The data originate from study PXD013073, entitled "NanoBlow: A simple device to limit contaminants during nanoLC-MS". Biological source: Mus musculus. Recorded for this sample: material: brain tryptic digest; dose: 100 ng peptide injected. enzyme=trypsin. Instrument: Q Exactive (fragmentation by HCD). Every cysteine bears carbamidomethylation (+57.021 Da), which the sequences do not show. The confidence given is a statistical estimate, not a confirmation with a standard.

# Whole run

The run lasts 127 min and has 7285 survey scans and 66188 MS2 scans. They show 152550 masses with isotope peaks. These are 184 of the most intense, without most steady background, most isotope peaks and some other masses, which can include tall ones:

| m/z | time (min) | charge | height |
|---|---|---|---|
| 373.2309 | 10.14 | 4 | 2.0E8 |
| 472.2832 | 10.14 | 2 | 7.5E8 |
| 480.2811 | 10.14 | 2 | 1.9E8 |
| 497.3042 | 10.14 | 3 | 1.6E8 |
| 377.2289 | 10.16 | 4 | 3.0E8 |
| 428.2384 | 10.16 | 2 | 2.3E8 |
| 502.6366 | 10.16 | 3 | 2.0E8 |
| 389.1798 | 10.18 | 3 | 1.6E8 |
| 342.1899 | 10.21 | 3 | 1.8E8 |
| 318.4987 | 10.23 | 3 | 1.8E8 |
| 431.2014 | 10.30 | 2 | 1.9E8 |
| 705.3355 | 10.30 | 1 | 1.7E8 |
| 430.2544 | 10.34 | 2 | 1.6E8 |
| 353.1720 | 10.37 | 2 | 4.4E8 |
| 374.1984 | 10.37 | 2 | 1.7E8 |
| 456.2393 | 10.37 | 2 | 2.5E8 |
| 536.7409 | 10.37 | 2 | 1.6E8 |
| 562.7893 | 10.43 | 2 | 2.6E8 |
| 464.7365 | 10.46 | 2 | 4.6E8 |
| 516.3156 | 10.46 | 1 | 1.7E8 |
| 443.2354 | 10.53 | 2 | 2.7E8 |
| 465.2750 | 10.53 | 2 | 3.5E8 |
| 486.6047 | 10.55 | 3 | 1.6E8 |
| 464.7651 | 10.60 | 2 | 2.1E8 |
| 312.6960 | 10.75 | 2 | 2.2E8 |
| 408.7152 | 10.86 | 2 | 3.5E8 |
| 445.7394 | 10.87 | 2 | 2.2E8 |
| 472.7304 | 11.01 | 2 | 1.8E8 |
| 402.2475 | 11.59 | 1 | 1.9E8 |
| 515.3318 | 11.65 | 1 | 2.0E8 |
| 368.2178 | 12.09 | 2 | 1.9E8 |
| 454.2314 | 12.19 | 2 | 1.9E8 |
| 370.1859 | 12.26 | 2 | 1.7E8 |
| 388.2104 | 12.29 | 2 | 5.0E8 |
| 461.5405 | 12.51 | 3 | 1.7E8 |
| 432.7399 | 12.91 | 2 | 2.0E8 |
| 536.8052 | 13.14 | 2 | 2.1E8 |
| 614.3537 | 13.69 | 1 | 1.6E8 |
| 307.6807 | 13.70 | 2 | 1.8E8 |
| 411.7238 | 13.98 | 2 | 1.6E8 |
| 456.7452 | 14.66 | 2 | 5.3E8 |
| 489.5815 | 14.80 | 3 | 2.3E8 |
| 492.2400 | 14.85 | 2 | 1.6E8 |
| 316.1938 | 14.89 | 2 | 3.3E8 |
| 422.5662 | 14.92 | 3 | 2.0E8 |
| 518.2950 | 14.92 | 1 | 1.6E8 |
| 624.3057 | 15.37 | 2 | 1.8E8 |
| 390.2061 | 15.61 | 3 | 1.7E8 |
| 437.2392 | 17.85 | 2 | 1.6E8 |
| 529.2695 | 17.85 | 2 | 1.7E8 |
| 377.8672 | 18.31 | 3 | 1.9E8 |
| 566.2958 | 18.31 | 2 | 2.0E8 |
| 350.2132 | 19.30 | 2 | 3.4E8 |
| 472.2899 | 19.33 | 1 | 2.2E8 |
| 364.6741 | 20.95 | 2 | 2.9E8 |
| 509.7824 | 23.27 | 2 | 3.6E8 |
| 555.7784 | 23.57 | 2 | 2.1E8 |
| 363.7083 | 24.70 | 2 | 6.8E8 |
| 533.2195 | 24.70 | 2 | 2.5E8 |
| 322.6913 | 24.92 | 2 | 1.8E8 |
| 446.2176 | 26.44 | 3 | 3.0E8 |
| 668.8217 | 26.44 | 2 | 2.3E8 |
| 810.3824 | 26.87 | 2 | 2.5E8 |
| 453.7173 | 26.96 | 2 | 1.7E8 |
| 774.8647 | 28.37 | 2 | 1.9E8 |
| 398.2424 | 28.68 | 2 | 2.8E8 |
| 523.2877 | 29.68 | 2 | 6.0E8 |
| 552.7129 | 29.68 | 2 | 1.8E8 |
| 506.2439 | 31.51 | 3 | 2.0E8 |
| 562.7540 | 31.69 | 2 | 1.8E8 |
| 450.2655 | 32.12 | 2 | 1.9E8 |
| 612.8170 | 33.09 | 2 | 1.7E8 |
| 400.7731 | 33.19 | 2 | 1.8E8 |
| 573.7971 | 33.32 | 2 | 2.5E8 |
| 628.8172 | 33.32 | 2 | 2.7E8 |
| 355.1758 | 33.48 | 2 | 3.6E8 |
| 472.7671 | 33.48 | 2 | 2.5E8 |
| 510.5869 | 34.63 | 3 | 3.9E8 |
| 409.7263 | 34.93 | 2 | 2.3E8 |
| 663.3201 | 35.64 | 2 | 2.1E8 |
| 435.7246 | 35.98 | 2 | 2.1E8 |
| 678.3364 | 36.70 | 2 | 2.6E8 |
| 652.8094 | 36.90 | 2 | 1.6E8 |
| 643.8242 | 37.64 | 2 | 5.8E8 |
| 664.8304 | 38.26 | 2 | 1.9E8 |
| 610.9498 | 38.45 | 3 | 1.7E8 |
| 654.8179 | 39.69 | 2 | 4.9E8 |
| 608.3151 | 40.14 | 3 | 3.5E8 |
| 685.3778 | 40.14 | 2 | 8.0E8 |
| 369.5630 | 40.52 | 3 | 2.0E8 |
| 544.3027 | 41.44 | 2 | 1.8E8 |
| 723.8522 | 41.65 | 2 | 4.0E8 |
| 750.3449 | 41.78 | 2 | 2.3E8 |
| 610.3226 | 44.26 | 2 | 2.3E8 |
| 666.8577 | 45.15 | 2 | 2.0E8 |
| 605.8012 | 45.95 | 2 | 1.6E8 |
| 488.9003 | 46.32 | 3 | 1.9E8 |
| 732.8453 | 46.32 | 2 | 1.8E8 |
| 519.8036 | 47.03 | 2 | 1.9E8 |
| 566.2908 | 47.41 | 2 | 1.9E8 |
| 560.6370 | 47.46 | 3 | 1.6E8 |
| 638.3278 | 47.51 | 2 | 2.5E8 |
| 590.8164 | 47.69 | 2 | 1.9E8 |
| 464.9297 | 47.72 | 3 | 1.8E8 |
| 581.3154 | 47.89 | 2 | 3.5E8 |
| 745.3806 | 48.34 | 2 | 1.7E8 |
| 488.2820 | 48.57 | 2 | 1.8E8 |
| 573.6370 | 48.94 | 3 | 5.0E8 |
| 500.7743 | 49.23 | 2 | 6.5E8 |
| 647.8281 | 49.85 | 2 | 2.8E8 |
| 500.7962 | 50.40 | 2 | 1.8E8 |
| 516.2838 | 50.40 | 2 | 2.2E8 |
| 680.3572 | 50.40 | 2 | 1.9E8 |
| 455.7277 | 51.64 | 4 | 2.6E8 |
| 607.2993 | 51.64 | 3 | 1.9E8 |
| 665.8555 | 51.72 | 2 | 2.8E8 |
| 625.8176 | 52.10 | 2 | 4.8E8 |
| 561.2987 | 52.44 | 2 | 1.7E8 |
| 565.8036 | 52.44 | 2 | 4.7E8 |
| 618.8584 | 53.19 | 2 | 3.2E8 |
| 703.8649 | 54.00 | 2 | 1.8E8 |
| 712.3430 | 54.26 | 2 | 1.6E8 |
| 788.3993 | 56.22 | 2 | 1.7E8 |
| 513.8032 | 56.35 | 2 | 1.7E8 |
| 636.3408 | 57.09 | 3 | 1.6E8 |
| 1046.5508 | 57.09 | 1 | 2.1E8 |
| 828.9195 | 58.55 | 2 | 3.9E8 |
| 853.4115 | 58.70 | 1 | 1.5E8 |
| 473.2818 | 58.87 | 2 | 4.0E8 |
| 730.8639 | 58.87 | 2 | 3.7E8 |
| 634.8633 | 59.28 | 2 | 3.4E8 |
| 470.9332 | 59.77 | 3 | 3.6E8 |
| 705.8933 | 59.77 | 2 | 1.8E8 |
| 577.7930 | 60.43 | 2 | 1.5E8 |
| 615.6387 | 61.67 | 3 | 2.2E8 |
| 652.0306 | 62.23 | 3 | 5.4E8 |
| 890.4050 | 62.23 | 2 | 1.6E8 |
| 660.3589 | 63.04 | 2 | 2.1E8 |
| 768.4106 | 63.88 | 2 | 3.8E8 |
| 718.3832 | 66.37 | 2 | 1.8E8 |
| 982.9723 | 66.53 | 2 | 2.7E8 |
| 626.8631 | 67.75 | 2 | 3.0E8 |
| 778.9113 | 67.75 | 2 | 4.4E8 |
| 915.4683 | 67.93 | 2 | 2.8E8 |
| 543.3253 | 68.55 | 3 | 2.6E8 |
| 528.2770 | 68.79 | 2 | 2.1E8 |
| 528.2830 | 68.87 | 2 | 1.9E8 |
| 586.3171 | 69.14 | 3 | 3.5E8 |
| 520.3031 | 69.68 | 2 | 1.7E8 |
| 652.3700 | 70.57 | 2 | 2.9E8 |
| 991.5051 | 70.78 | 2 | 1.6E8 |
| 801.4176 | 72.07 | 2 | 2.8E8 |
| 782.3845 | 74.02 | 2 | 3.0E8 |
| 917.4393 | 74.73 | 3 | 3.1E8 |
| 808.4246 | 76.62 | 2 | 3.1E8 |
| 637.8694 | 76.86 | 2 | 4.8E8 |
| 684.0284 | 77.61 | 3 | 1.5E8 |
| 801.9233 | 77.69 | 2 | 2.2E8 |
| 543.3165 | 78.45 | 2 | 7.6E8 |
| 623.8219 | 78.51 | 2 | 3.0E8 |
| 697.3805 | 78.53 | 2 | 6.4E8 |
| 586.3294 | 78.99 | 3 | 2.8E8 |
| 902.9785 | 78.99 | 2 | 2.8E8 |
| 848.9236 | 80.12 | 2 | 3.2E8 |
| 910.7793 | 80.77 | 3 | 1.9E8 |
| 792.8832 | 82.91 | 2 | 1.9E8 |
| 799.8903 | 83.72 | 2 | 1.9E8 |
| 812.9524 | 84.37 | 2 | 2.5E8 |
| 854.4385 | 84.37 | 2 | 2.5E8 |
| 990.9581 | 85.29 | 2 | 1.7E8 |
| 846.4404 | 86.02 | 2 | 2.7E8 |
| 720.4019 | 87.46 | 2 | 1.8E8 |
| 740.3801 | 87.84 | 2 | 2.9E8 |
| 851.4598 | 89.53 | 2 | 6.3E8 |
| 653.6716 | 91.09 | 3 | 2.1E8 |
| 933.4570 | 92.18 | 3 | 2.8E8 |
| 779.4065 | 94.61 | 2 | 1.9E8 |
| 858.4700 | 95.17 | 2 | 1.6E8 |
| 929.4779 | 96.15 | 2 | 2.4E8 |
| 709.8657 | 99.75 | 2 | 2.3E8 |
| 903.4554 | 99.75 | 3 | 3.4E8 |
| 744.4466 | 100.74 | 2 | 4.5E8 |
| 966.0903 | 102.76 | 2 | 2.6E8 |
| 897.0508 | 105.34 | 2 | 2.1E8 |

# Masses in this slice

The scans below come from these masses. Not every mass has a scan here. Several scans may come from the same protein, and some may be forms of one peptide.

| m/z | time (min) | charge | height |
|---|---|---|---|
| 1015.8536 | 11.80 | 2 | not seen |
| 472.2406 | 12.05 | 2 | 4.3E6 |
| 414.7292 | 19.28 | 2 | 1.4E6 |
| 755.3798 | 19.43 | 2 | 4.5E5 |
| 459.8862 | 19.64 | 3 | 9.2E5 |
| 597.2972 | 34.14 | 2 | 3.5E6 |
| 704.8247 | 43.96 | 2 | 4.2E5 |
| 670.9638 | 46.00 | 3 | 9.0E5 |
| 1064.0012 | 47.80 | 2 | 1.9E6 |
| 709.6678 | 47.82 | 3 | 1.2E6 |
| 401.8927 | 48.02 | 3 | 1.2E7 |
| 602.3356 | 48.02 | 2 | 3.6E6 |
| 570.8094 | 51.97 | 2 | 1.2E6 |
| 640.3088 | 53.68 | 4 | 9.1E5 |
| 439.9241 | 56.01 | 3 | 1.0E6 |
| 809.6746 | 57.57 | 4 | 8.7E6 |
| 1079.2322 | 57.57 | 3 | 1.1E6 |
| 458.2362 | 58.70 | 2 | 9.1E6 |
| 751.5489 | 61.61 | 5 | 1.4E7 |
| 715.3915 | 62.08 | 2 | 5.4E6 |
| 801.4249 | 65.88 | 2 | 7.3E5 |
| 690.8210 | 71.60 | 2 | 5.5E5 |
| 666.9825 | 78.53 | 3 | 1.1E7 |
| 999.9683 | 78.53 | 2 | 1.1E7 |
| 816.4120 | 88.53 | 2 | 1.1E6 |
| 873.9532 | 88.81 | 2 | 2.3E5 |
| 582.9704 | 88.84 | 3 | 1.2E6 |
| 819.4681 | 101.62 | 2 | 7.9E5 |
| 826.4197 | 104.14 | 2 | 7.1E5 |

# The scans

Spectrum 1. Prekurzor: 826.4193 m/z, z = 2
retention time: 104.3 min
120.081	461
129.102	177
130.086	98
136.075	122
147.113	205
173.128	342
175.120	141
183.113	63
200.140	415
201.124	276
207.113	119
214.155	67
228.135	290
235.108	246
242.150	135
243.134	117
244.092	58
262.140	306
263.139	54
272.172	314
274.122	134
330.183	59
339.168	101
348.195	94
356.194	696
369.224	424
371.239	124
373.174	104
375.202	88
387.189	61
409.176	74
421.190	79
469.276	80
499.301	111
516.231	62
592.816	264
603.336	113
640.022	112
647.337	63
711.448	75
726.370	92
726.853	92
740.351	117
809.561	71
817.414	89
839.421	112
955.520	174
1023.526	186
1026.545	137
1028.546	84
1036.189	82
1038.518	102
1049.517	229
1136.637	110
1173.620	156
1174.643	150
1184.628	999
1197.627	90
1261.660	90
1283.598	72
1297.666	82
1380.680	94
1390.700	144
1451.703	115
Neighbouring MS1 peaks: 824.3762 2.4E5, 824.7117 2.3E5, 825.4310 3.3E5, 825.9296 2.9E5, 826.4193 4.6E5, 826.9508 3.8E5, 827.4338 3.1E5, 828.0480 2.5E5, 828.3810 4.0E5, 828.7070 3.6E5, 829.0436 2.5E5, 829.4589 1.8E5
Peptide: SLADELALVDVLEDK plus a sodium ion in place of a proton (+21.982 Da), site not determined
Certainty: very likely
Matched peaks:
129.102	y(1)-H2O
130.086	y(1)-NH3
147.113	y(1)
173.128	a(2)
183.113	b(2)-H2O
201.124	b(2)
262.140	y(2)
373.174	y(3)-H2O
387.189	b(4)
516.231	b(5)
603.336	y(5)
726.370	y(13)++
740.351	y(6)
817.414	p-H2O++
839.421	y(7)
1023.526	y(9)
1049.517	b(10)
1136.637	y(10)
1261.660	b(12)
1380.680	y(12)
1390.700	b(13)
1451.703	y(13)

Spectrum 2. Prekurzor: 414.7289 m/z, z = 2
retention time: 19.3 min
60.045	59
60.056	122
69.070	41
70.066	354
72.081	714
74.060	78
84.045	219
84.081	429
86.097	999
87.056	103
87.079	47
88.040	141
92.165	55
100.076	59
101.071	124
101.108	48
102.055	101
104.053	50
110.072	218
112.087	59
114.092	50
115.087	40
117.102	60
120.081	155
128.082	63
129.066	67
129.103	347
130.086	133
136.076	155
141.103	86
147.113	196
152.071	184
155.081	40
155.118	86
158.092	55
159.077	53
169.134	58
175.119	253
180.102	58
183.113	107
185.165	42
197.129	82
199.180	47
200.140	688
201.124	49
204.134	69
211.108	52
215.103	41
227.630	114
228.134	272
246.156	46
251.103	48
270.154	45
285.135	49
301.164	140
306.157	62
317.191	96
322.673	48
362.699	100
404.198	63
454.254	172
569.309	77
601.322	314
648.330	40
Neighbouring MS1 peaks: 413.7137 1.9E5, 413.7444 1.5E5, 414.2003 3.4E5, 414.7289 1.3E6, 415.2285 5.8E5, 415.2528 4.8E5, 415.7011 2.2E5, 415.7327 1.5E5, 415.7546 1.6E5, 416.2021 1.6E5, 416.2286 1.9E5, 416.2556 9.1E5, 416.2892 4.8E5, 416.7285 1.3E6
Peptide: NIFHAAR
Certainty: near certain
Matched peaks:
86.097	immonium L/I
87.056	a(1)
110.072	immonium H
112.087	immonium R-NH3
120.081	immonium F
158.092	y(1)-NH3
175.119	y(1)
200.140	a(2)
211.108	b(2)-NH3
227.630	y(4)++
228.134	b(2)
246.156	y(2)
285.135	internal FH
301.164	y(5)++
317.191	y(3)
454.254	y(4)
601.322	y(5)

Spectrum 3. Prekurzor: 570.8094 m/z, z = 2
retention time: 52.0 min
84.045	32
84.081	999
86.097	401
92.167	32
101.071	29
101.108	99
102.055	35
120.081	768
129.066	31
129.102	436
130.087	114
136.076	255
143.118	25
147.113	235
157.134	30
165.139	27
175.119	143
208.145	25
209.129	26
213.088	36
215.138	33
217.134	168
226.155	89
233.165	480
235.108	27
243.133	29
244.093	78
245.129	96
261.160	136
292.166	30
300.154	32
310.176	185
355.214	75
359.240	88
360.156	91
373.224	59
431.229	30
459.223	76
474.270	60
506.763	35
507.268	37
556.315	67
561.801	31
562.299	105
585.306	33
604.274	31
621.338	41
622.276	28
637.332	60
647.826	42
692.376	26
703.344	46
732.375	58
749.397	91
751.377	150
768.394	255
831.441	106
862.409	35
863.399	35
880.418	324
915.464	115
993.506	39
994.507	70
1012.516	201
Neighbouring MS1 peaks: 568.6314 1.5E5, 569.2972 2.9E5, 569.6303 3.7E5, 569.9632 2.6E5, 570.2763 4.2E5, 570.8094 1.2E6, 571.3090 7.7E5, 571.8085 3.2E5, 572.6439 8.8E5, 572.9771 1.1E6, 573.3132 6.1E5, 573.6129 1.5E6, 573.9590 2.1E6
Peptide: KPFPDFVYK
Certainty: near certain
Matched peaks:
84.081	immonium K-NH3
101.108	a(1)
120.081	immonium F
129.102	y(1)-H2O
130.087	y(1)-NH3
136.076	immonium Y
147.113	y(1)
208.145	b(2)-H2O
209.129	b(2)-NH3
213.088	internal PD
217.134	internal PF-CO
226.155	b(2)
245.129	internal PF
292.166	y(2)-H2O
310.176	y(2)
355.214	b(3)-H2O
360.156	internal FPD
373.224	b(3)
459.223	internal PDFV
506.763	y(8)++
507.268	y(8)++ isotope
556.315	y(4)
561.801	p-H2O++
562.299	p-NH3++
585.306	b(5)
604.274	internal PFPDF
703.344	internal PFPDFV
732.375	b(6)
768.394	y(6)
831.441	b(7)
915.464	y(7)
994.507	b(8)
1012.516	y(8)

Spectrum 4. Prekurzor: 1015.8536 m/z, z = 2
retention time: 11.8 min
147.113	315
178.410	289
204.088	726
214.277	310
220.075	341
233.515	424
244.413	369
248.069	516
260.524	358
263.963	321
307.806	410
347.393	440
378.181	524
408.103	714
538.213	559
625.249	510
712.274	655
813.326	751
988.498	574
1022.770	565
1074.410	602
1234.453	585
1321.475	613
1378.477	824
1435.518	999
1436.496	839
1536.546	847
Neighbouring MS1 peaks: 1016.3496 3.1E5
Peptide: no reliable match

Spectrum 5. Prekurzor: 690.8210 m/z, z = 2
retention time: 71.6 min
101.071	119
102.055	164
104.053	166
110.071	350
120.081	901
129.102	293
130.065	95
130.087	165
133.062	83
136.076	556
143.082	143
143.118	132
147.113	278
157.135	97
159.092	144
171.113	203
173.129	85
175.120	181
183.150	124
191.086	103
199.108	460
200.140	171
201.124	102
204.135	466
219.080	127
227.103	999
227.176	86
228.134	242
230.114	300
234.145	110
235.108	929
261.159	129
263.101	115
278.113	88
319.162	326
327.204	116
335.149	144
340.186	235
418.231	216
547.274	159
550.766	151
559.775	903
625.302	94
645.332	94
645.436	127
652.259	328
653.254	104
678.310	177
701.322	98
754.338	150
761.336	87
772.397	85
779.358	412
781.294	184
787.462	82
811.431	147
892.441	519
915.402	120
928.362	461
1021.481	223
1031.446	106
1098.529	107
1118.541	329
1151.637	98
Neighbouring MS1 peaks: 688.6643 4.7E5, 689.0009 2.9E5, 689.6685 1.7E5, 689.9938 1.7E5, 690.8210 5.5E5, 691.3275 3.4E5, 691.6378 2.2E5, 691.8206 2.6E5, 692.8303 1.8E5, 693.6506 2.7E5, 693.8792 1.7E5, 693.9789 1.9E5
Peptide: DFPELTMEVDGK
Certainty: near certain
Matched peaks:
102.055	immonium E
104.053	immonium M
120.081	immonium F
129.102	y(1)-H2O
130.087	y(1)-NH3
147.113	y(1)
199.108	internal PE-CO
204.135	y(2)
227.103	internal PE
235.108	a(2)
263.101	b(2)
319.162	y(3)
340.186	internal PEL
418.231	y(4)
547.274	y(5)
550.766	y(10)-H2O++
559.775	y(10)++
678.310	y(6)
701.322	internal PELTME
779.358	y(7)
892.441	y(8)
1021.481	y(9)
1118.541	y(10)

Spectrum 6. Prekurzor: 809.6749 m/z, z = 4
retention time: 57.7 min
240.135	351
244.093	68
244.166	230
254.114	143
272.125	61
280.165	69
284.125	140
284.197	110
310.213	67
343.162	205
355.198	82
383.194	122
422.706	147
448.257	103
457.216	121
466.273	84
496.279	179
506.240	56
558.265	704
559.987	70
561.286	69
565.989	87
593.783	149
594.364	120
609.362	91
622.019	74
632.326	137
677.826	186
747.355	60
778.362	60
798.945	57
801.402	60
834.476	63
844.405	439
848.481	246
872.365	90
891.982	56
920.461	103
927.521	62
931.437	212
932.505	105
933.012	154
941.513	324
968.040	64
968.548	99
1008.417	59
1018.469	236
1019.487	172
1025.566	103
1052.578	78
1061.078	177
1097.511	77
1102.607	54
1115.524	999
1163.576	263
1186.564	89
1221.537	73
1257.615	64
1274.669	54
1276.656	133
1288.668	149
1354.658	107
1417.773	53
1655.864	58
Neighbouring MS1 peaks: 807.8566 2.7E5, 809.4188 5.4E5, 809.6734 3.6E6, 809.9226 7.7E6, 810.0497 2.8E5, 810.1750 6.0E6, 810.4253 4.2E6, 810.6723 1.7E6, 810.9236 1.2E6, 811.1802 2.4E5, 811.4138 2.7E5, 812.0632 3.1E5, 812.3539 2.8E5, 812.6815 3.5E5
Peptide: ADPVLLNNHSNLKPAPTVPAAPSSPDATSEPK
Certainty: near certain
Matched peaks:
240.135	internal PAA
244.166	y(2)
254.114	internal PSS-H2O
272.125	internal PSS
284.125	b(3)
310.213	internal PVL
343.162	internal APSS
355.198	y(3)-H2O
383.194	b(4)
422.706	y(8)++
457.216	y(9)-H2O++
496.279	b(5)
558.265	y(11)++
561.286	y(5)
593.783	y(12)++
609.362	b(6)
632.326	y(6)
677.826	y(14)++
747.355	y(7)
844.405	y(8)
891.982	b(17)++
931.437	y(9)
932.505	b(18)-H2O++
933.012	b(18)-H2O++ isotope
941.513	b(18)++
1018.469	y(10)
1025.566	b(20)++
1061.078	b(21)++
1097.511	y(11)-H2O
1115.524	y(11)
1186.564	y(12)
1288.668	b(12)
1354.658	y(14)

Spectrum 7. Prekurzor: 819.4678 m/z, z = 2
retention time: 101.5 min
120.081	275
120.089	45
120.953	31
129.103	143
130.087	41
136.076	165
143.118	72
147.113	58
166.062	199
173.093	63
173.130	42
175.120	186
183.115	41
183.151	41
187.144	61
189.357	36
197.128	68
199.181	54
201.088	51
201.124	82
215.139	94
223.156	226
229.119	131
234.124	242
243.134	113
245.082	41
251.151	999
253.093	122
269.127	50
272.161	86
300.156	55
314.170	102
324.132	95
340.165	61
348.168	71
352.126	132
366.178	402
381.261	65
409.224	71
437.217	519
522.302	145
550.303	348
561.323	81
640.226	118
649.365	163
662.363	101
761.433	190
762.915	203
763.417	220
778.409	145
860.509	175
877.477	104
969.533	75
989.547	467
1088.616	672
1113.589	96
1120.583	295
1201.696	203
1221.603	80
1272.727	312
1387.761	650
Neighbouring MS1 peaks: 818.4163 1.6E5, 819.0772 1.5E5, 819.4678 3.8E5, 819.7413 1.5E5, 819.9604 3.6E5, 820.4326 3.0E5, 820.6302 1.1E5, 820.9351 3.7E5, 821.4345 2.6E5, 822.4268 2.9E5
Peptide: LHDAIVEVVTCLLR
Certainty: near certain
Matched peaks:
173.130	internal VT-CO
175.120	y(1)
183.115	internal VT-H2O
201.124	internal VT
223.156	a(2)
229.119	internal VE
251.151	b(2)
253.093	internal HD
300.156	internal DAI
324.132	internal HDA
348.168	b(3)-H2O
366.178	b(3)
437.217	b(4)
522.302	a(5)
550.303	b(5)
561.323	y(4)
649.365	b(6)
662.363	y(5)
761.433	y(6)
762.915	y(13)++
763.417	y(13)++ isotope
778.409	b(7)
860.509	y(7)
877.477	b(8)
989.547	y(8)
1088.616	y(9)
1201.696	y(10)
1272.727	y(11)
1387.761	y(12)

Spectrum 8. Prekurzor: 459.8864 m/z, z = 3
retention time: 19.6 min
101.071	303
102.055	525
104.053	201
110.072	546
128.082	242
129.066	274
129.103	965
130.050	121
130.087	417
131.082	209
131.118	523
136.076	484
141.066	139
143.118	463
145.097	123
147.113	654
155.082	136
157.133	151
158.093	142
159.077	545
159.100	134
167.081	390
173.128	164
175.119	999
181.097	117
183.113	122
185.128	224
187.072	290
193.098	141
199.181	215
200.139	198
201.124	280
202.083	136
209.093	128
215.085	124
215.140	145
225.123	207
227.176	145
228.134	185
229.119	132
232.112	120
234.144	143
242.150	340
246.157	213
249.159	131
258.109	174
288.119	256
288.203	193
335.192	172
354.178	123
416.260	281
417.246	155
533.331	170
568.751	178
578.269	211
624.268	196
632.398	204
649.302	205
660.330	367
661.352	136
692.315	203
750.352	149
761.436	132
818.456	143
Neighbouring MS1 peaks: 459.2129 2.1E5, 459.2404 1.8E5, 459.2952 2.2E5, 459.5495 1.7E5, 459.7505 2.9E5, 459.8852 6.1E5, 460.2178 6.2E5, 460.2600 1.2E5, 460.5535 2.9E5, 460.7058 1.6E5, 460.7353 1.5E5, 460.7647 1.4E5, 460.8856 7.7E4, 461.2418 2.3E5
Peptide: LQAGEETASH(+15.99)YR
Certainty: long shot
Matched peaks:
101.071	immonium Q
102.055	immonium E
110.072	immonium H
136.076	immonium Y
158.093	y(1)-NH3
175.119	y(1)
225.123	b(2)-NH3
242.150	b(2)
258.109	internal AGE
568.751	y(10)++
578.269	y(4)
624.268	y(11)-NH3++
649.302	y(5)
750.352	y(6)

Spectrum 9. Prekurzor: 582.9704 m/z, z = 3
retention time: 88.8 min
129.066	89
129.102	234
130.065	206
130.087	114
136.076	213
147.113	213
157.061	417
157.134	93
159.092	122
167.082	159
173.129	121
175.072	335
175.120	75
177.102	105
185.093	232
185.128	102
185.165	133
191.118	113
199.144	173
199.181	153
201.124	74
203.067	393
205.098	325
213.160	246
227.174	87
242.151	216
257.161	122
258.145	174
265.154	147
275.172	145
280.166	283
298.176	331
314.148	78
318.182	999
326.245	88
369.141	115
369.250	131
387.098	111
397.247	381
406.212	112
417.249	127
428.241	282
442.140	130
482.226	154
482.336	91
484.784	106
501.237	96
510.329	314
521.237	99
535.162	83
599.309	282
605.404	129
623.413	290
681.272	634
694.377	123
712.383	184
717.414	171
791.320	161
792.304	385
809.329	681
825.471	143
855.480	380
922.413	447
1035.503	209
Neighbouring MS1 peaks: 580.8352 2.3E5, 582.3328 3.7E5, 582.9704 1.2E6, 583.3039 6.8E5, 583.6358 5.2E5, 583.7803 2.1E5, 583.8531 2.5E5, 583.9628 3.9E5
Peptide: SDPSIVLLLQCDMQK
Certainty: near certain
Matched peaks:
129.102	y(1)-H2O
130.087	y(1)-NH3
147.113	y(1)
175.072	a(2)
203.067	b(2)
257.161	y(2)-H2O
258.145	y(2)-NH3
275.172	y(2)
280.166	internal PSI-H2O
298.176	internal PSI
326.245	internal IVL
369.141	b(4)-H2O
397.247	internal PSIV
406.212	y(3)
482.226	b(5)-H2O
510.329	internal PSIVL
521.237	y(4)
535.162	internal QCDM
599.309	b(6)
623.413	internal PSIVLL
681.272	y(5)
694.377	b(7)-H2O
712.383	b(7)
791.320	y(6)-H2O
792.304	y(6)-NH3
809.329	y(6)
825.471	b(8)
922.413	y(7)
1035.503	y(8)

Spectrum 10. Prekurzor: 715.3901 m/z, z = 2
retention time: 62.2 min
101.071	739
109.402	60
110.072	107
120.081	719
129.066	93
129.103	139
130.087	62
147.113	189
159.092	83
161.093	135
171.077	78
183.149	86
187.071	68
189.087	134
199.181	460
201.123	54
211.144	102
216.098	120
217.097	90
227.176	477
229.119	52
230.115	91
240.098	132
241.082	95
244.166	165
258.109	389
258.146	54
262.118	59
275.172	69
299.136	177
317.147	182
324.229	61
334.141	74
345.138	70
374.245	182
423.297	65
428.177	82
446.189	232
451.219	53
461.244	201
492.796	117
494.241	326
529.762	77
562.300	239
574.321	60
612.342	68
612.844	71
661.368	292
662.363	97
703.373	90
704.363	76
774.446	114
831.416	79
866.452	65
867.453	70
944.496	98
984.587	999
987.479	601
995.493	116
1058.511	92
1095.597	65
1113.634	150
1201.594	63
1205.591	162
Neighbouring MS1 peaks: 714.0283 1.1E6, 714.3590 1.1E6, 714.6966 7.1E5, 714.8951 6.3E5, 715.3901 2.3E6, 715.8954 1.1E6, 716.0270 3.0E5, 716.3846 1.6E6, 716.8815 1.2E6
Peptide: TSQEPLIVTWQK
Certainty: near certain
Matched peaks:
101.071	immonium Q
129.103	y(1)-H2O
130.087	y(1)-NH3
147.113	y(1)
159.092	immonium W
161.093	a(2)
171.077	b(2)-H2O
189.087	b(2)
258.146	y(2)-NH3
275.172	y(2)
299.136	b(3)-H2O
317.147	b(3)
324.229	internal PLI
345.138	internal SQE
423.297	internal PLIV
428.177	b(4)-H2O
446.189	b(4)
461.244	y(3)
492.796	y(8)++
562.300	y(4)
612.342	y(10)-H2O++
612.844	y(10)-NH3++
661.368	y(5)
774.446	y(6)
984.587	y(8)
1113.634	y(9)

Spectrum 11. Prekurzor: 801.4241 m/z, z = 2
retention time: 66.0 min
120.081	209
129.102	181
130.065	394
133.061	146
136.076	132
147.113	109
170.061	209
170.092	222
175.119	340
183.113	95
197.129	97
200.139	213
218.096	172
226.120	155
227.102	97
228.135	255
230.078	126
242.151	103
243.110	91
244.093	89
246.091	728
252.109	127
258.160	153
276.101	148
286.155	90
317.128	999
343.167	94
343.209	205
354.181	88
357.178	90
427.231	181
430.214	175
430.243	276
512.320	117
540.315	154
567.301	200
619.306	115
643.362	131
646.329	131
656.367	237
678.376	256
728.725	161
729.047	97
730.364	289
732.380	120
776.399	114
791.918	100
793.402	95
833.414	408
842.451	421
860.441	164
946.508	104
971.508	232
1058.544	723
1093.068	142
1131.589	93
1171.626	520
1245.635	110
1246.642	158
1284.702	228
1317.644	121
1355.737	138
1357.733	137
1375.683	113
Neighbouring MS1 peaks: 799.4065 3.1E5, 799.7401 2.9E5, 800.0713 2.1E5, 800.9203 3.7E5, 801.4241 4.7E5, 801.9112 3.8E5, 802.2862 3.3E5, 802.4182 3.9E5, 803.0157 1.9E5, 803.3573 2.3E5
Peptide: NMALLSQLYHSPAR at M+1
Certainty: very likely
Could also be: NLENGTLQLSDLER - long shot
More than one sequence is compatible with the scan.
Matched peaks for the leading candidate:
136.076	immonium Y
175.119	y(1)
218.096	a(2)
242.151	internal QL
246.091	b(2)
317.128	b(3)
343.209	y(3)
430.214	b(4)
430.243	y(4)
567.301	y(5)
678.376	y(12)++
730.364	y(6)
791.918	p-H2O++
971.508	y(8)
1058.544	y(9)
1171.626	y(10)
1284.702	y(11)
1355.737	y(12)

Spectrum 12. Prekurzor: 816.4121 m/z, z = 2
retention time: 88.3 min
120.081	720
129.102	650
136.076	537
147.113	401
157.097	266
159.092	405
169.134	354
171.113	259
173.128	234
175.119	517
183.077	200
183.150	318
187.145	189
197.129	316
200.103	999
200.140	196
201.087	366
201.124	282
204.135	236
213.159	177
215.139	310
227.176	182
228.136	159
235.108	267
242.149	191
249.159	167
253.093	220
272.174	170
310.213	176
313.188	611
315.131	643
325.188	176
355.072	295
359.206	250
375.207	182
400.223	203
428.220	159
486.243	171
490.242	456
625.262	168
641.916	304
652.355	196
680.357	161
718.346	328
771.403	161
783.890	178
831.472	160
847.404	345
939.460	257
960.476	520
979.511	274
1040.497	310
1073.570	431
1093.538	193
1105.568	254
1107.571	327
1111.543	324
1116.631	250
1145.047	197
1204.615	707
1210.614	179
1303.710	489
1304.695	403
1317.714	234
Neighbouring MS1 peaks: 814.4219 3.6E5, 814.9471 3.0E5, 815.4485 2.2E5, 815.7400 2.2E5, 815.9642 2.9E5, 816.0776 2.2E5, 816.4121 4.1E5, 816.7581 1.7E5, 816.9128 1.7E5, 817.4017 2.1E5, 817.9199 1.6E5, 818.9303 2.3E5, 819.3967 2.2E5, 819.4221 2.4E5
Peptide: AENIMLLELDMPSR
Certainty: near certain
Matched peaks:
175.119	y(1)
183.077	b(2)-H2O
201.087	b(2)
315.131	b(3)
359.206	y(3)
400.223	a(4)
428.220	b(4)
490.242	y(4)
718.346	y(6)
847.404	y(7)
960.476	y(8)
1073.570	y(9)
1204.615	y(10)
1317.714	y(11)

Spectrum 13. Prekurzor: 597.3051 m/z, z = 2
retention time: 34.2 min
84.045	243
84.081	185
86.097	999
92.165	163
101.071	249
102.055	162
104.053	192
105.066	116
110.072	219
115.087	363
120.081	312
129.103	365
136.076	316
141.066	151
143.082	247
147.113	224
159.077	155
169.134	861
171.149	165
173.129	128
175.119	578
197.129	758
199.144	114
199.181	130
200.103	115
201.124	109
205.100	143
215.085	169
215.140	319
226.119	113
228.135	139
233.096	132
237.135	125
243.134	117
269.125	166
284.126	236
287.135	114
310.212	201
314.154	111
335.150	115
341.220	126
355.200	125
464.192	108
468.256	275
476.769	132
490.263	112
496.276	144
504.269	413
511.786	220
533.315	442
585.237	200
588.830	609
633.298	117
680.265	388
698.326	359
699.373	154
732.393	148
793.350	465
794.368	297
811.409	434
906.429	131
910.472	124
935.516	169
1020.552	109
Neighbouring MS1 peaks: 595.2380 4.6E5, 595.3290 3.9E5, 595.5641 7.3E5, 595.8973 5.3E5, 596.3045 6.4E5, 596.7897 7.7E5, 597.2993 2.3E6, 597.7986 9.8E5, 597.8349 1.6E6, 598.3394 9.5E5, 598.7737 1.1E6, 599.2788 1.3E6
Peptide: ADPVLLNNHSN
Certainty: near certain
Matched peaks:
86.097	immonium L/I
110.072	immonium H
159.077	a(2)
284.126	b(3)
310.212	internal PVL
341.220	internal LLN
496.276	b(5)
504.269	y(9)++
585.237	y(5)
698.326	y(6)
794.368	y(7)-NH3
811.409	y(7)
910.472	y(8)

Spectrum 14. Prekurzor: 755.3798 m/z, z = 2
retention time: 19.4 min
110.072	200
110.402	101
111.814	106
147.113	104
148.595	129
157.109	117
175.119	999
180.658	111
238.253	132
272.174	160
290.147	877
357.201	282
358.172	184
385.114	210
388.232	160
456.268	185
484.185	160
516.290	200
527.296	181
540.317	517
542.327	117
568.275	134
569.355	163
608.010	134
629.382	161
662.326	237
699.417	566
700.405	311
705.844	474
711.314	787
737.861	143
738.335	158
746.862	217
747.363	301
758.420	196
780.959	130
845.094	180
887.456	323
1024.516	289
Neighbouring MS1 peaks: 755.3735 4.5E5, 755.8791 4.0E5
Peptide: VSGNQHEELQNVR
Certainty: near certain
Matched peaks:
110.072	immonium H
157.109	y(1)-H2O
175.119	y(1)
358.172	b(4)
388.232	y(3)
516.290	y(4)
568.275	y(9)-NH3++
629.382	y(5)
662.326	y(11)++
705.844	y(12)++
746.862	p-NH3++
747.363	p-NH3++ isotope
758.420	y(6)
887.456	y(7)
1024.516	y(8)

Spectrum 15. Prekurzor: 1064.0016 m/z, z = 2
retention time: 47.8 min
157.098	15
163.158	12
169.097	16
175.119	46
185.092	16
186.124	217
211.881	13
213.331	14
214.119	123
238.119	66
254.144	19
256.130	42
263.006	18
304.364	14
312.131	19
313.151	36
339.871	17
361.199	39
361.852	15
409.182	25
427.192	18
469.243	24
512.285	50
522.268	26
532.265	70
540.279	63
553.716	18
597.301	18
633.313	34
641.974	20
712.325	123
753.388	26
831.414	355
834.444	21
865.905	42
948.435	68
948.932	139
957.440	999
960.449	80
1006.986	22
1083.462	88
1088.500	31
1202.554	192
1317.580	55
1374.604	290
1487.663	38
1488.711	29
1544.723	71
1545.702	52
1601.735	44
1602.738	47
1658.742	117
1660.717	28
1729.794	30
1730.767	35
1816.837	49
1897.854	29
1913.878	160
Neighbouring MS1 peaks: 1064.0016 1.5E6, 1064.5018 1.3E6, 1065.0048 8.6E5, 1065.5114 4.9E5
Peptide: NVPSAGGGIGDGGQEPTTGNWR
Certainty: near certain
Matched peaks:
157.098	internal PS-CO
175.119	y(1)
185.092	internal PS
186.124	a(2)
214.119	b(2)
238.119	internal PSA-H2O
256.130	internal PSA
313.151	internal PSAG
361.199	y(2)
427.192	internal PSAGGG
469.243	b(5)
532.265	y(4)
633.313	y(5)
753.388	b(9)
831.414	y(7)
948.435	y(20)-H2O++
948.932	y(20)-NH3++
957.440	y(20)++
960.449	y(8)
1006.986	y(21)++
1088.500	y(9)
1202.554	y(11)
1317.580	y(12)
1374.604	y(13)
1487.663	y(14)
1544.723	y(15)
1601.735	y(16)
1602.738	y(16) isotope
1658.742	y(17)
1729.794	y(18)
1816.837	y(19)
1913.878	y(20)

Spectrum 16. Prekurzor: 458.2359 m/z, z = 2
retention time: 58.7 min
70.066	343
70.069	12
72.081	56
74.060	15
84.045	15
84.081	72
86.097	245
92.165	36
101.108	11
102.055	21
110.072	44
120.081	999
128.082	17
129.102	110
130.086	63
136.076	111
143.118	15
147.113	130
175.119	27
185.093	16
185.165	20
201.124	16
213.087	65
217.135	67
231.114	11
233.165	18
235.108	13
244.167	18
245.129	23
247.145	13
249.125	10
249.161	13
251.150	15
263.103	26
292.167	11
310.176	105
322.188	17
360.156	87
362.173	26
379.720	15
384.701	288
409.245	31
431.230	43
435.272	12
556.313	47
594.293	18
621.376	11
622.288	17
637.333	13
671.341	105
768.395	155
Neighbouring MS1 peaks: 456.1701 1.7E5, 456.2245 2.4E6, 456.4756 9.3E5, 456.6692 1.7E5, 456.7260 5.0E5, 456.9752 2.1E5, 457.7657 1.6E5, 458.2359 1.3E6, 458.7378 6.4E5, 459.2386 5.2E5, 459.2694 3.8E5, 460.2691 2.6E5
Against scan 3, the neutral mass is about 225.15 Da lighter. Shared peaks include that scan's y(1), y(2), y(4) and y(6). Moved by the same mass: scan 3's b(5) to 360.156 (b(3) here).
Peptide: FPDFVYK
Certainty: near certain
Matched peaks:
70.066	immonium P
72.081	immonium V
84.081	immonium K-NH3
101.108	immonium K
120.081	immonium F
129.102	y(1)-H2O
130.086	y(1)-NH3
136.076	immonium Y
147.113	y(1)
185.093	internal PD-CO
213.087	internal PD
217.135	a(2)
235.108	internal DF-CO
245.129	b(2)
247.145	internal FV
263.103	internal DF
292.167	y(2)-H2O
310.176	y(2)
360.156	b(3)
362.173	internal DFV
384.701	y(6)++
409.245	y(3)
556.313	y(4)
622.288	internal PDFVY
671.341	y(5)
768.395	y(6)

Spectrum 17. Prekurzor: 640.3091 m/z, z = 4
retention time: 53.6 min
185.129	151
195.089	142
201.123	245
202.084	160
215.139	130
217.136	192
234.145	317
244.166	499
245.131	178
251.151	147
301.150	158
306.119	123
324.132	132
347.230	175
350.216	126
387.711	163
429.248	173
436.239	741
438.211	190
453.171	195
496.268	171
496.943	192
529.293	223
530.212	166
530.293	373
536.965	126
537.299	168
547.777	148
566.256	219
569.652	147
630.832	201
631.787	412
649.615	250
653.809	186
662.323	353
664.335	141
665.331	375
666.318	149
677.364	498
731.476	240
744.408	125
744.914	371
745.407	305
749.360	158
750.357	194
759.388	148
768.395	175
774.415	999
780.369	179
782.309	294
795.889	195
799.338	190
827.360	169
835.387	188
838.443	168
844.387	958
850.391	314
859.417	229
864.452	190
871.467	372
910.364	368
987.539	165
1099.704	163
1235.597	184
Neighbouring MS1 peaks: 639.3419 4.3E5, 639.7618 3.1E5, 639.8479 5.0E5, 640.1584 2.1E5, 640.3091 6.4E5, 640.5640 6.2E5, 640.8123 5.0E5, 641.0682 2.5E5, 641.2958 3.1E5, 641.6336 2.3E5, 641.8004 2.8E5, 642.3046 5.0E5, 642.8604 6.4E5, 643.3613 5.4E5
Peptide: NSVHGDGDQLVIHGEEPPFTNAPK
Certainty: very likely
Matched peaks:
195.089	internal HG
202.084	b(2)
244.166	y(2)
251.151	internal IH
301.150	b(3)
306.119	internal HGE-H2O
324.132	internal HGE
350.216	internal VIH
387.711	y(7)++
429.248	y(4)
436.239	y(8)++
438.211	b(4)
453.171	internal HGEE
530.293	y(5)
653.809	y(12)-NH3++
662.323	y(12)++
677.364	y(6)
759.388	y(14)-H2O++
768.395	y(14)++
774.415	y(7)
782.309	b(8)
835.387	b(16)-H2O++
844.387	b(16)++
871.467	y(8)
910.364	b(9)
1235.597	b(12)

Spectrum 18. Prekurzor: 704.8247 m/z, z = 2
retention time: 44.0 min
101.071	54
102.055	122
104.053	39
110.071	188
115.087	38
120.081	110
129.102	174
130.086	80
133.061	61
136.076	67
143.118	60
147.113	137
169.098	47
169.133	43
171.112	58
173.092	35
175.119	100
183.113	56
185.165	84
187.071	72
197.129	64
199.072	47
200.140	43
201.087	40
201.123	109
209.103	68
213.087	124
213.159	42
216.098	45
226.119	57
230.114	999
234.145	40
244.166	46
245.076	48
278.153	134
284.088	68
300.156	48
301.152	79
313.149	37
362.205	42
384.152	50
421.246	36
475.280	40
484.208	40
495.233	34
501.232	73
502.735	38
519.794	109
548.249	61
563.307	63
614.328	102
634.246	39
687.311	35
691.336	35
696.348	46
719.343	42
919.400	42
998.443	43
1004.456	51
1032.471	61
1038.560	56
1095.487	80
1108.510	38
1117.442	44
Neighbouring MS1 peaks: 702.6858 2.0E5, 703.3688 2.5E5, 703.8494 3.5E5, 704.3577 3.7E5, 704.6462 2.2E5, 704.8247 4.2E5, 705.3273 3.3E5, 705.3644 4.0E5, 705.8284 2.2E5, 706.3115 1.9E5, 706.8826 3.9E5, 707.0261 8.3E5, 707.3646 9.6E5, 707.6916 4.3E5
Peptide: APGSTSGTSQDGNTK at M+1
Certainty: toss-up
Matched peaks:
101.071	immonium Q
129.102	y(1)-H2O
130.086	y(1)-NH3
147.113	y(1)
169.098	b(2)
226.119	b(3)
313.149	b(4)
362.205	y(3)
501.232	b(6)
548.249	y(11)++
1095.487	y(11)

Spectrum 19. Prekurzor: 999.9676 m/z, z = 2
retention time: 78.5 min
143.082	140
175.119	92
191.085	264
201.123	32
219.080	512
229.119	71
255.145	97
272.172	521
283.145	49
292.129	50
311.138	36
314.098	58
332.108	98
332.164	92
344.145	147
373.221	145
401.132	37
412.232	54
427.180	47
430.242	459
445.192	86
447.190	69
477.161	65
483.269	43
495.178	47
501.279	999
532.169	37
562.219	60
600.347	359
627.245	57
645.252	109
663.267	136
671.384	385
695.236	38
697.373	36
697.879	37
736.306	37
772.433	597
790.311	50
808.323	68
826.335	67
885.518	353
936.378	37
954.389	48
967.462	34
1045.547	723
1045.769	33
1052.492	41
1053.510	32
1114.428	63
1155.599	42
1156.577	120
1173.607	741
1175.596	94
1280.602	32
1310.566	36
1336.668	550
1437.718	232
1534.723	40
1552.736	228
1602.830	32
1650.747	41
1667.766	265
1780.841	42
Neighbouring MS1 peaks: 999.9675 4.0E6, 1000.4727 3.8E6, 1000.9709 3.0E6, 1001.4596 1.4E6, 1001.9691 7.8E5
Peptide: SMIDDTYQCLTAVAGTPR
Certainty: near certain
Matched peaks:
175.119	y(1)
191.085	a(2)
201.123	internal ID-CO
219.080	b(2)
229.119	internal ID
255.145	y(2)-NH3
272.172	y(2)
292.129	internal YQ
314.098	internal DDT-H2O
332.108	internal DDT
332.164	b(3)
344.145	internal IDD
373.221	y(3)
412.232	y(4)-H2O
430.242	y(4)
445.192	internal IDDT
447.190	b(4)
483.269	y(5)-H2O
501.279	y(5)
562.219	b(5)
600.347	y(6)
645.252	b(6)-H2O
663.267	b(6)
671.384	y(7)
772.433	y(8)
808.323	b(7)-H2O
826.335	b(7)
885.518	y(9)
936.378	b(8)-H2O
954.389	b(8)
1045.547	y(10)
1114.428	b(9)
1155.599	y(11)-H2O
1156.577	y(11)-NH3
1173.607	y(11)
1336.668	y(12)
1437.718	y(13)
1534.723	y(14)-H2O
1552.736	y(14)
1650.747	y(15)-NH3
1667.766	y(15)
1780.841	y(16)

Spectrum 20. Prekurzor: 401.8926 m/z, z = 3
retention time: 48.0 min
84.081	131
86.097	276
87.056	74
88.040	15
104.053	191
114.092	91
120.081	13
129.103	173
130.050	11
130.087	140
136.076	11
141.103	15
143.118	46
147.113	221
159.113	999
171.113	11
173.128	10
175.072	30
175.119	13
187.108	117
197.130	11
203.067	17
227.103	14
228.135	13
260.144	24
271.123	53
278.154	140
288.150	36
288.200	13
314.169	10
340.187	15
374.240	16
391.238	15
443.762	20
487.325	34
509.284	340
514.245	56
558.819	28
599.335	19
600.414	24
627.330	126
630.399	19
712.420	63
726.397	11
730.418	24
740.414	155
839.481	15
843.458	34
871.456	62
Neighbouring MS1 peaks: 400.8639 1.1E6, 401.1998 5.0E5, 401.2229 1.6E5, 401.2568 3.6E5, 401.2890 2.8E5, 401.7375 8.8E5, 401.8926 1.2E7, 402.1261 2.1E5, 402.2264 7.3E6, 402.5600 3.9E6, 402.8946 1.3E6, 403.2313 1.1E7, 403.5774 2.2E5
Peptide: VSLSSQLNDIK
Certainty: very likely
Matched peaks:
84.081	immonium K-NH3
86.097	immonium L/I
87.056	immonium N
88.040	immonium D
129.103	y(1)-H2O
130.087	y(1)-NH3
147.113	y(1)
159.113	a(2)
175.072	internal SS
187.108	b(2)
228.135	internal LN
509.284	y(9)++
730.418	y(6)

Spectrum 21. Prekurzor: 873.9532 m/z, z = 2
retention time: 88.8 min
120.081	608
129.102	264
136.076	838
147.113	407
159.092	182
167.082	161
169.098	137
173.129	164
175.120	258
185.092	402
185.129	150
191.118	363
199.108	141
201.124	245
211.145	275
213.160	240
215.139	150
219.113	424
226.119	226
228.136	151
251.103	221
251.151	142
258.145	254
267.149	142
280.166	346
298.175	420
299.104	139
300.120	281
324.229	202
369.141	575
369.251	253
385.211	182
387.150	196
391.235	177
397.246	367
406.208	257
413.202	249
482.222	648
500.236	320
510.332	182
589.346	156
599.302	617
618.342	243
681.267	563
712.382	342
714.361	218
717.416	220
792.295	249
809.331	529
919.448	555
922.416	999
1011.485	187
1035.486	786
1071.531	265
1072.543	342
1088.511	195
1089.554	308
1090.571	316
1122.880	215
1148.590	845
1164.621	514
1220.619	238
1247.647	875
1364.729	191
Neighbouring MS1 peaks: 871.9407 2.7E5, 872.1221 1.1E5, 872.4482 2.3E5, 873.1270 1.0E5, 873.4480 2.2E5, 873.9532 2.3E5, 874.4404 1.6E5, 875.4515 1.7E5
Same neutral mass as scan 9, at another charge and at about the same time. Recurring here: that scan's b(6), b(7), y(1), y(3), y(5), y(6), y(7) and y(8).
Peptide: SDPSIVLLLQCDMQK
Certainty: near certain
Matched peaks:
129.102	y(1)-H2O
147.113	y(1)
167.082	internal PS-H2O
173.129	internal SI-CO
185.092	internal PS
201.124	internal SI
213.160	internal IV
258.145	y(2)-NH3
280.166	internal PSI-H2O
298.175	internal PSI
300.120	b(3)
369.141	b(4)-H2O
387.150	b(4)
397.246	internal PSIV
406.208	y(3)
413.202	internal DPSI
482.222	b(5)-H2O
500.236	b(5)
599.302	b(6)
681.267	y(5)
712.382	b(7)
792.295	y(6)-NH3
809.331	y(6)
922.416	y(7)
1035.486	y(8)
1148.590	y(9)
1247.647	y(10)

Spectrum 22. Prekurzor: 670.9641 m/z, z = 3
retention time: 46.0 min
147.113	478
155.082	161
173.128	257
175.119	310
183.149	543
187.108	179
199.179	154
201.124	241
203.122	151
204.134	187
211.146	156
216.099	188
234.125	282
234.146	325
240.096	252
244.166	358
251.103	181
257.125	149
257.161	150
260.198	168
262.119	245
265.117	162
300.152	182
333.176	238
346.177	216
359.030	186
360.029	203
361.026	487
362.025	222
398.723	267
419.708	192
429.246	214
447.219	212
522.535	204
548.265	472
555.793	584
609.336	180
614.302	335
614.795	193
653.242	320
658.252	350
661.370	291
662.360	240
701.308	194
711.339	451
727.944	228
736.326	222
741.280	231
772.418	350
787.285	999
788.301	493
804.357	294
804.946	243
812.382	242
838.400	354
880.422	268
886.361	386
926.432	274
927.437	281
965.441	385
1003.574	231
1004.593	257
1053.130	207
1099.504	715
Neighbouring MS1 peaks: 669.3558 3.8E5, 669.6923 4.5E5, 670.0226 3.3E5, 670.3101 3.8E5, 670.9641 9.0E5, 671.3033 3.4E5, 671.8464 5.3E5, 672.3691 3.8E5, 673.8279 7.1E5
Peptide: HEDFEEVAQNTYTNADK
Certainty: near certain
Matched peaks:
147.113	y(1)
333.176	y(3)
447.219	y(4)
548.265	y(5)
658.252	b(5)
711.339	y(6)
787.285	b(6)
812.382	y(7)
886.361	b(7)
926.432	y(8)
927.437	y(8) isotope

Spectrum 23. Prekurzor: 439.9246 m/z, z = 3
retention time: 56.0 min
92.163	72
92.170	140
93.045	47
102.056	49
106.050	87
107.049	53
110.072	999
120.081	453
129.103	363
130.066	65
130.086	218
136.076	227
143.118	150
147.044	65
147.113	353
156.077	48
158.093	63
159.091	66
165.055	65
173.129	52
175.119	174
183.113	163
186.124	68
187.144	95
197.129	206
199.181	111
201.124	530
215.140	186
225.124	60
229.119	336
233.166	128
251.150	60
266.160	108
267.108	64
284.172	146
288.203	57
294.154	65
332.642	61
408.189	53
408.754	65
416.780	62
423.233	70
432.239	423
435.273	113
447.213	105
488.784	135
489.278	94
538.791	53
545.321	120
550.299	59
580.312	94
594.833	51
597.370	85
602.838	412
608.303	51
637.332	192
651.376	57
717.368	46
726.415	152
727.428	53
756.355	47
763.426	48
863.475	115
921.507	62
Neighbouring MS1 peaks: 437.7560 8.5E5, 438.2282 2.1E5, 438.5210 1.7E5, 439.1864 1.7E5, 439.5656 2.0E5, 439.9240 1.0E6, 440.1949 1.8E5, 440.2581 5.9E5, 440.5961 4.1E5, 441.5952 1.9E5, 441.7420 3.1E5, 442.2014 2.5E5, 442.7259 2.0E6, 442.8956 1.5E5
Peptide: LDLIHESILHK
Certainty: near certain
Matched peaks:
102.056	immonium E
110.072	immonium H
129.103	y(1)-H2O
130.086	y(1)-NH3
147.113	y(1)
201.124	a(2)
229.119	b(2)
251.150	internal IH
266.160	y(2)-H2O
267.108	internal HE
284.172	y(2)
423.233	y(7)-H2O++
432.239	y(7)++
488.784	y(8)++
545.321	y(9)++
597.370	y(5)
602.838	y(10)++
726.415	y(6)
863.475	y(7)
921.507	b(8)

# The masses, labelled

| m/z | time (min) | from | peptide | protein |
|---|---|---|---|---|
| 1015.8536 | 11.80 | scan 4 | unknown | - |
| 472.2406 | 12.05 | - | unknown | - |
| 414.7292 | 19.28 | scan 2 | NIFHAAR | Atl1 |
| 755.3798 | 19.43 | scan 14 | VSGNQHEELQNVR | Atl1 |
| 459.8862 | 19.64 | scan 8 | LQAGEETASH(+15.99)YR (only a guess) | Ncdn, if the peptide is right |
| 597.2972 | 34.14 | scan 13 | ADPVLLNNHSN | Cend1 |
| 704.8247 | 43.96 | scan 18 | APGSTSGTSQDGNTK at M+1 (uncertain) | Trio, if the peptide is right |
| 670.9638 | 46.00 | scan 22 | HEDFEEVAQNTYTNADK | Trio |
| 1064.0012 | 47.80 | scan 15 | NVPSAGGGIGDGGQEPTTGNWR | Dnm1l |
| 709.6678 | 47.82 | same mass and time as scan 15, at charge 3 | NVPSAGGGIGDGGQEPTTGNWR | Dnm1l |
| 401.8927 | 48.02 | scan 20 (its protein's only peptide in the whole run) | VSLSSQLNDIK | Atad5 (rests on one peptide) |
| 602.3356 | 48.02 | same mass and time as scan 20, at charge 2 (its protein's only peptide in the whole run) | VSLSSQLNDIK | Atad5 (rests on one peptide) |
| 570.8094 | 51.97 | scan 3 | KPFPDFVYK | Dpysl2 |
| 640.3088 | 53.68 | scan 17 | NSVHGDGDQLVIHGEEPPFTNAPK | F3 |
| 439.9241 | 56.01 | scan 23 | LDLIHESILHK | Eif4g2 |
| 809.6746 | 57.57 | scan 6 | ADPVLLNNHSNLKPAPTVPAAPSSPDATSEPK | Cend1 |
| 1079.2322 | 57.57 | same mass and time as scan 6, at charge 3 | ADPVLLNNHSNLKPAPTVPAAPSSPDATSEPK | Cend1 |
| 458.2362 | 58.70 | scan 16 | FPDFVYK | Dpysl2 (or a close relative) |
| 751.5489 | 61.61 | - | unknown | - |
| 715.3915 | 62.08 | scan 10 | TSQEPLIVTWQK | Cd200 |
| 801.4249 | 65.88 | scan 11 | NMALLSQLYHSPAR at M+1 | Elavl1 |
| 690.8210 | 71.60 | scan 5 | DFPELTMEVDGK | Atp6v1a |
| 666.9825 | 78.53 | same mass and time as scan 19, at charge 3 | SMIDDTYQCLTAVAGTPR | Ncdn |
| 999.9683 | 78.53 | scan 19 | SMIDDTYQCLTAVAGTPR | Ncdn |
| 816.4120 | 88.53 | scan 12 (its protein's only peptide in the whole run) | AENIMLLELDMPSR | Kif3b (rests on one peptide) |
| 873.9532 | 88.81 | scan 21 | SDPSIVLLLQCDMQK | Hpcal4 |
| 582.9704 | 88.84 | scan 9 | SDPSIVLLLQCDMQK | Hpcal4 |
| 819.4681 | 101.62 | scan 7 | LHDAIVEVVTCLLR | Dnm1l |
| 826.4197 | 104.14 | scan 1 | SLADELALVDVLEDK and a sodium ion in place of a proton (+21.982 Da), position not fixed by the fragments | Ldhb |

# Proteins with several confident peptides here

- Scans 2 and 14: 2 peptides of Atlastin-1 (Atl1, Q8BH66). These scans cover residues 242-254 and 440-446 of its 558 residues.
- Scans 3 and 16: 2 peptides of Dihydropyrimidinase-related protein 2 (Dpysl2, O08553). These scans cover residues 472-480 of its 572 residues. 1 of the peptides could also come from a close relative.
- Scans 6 and 13: 2 peptides of Cell cycle exit and neuronal differentiation protein 1 (Cend1, Q9JKC6). These scans cover residues 67-98 of its 149 residues.
- Scans 7 and 15: 2 peptides of Dynamin-1-like protein (Dnm1l, Q8K1M6). These scans cover residues 460-473 and 569-590 of its 736 residues.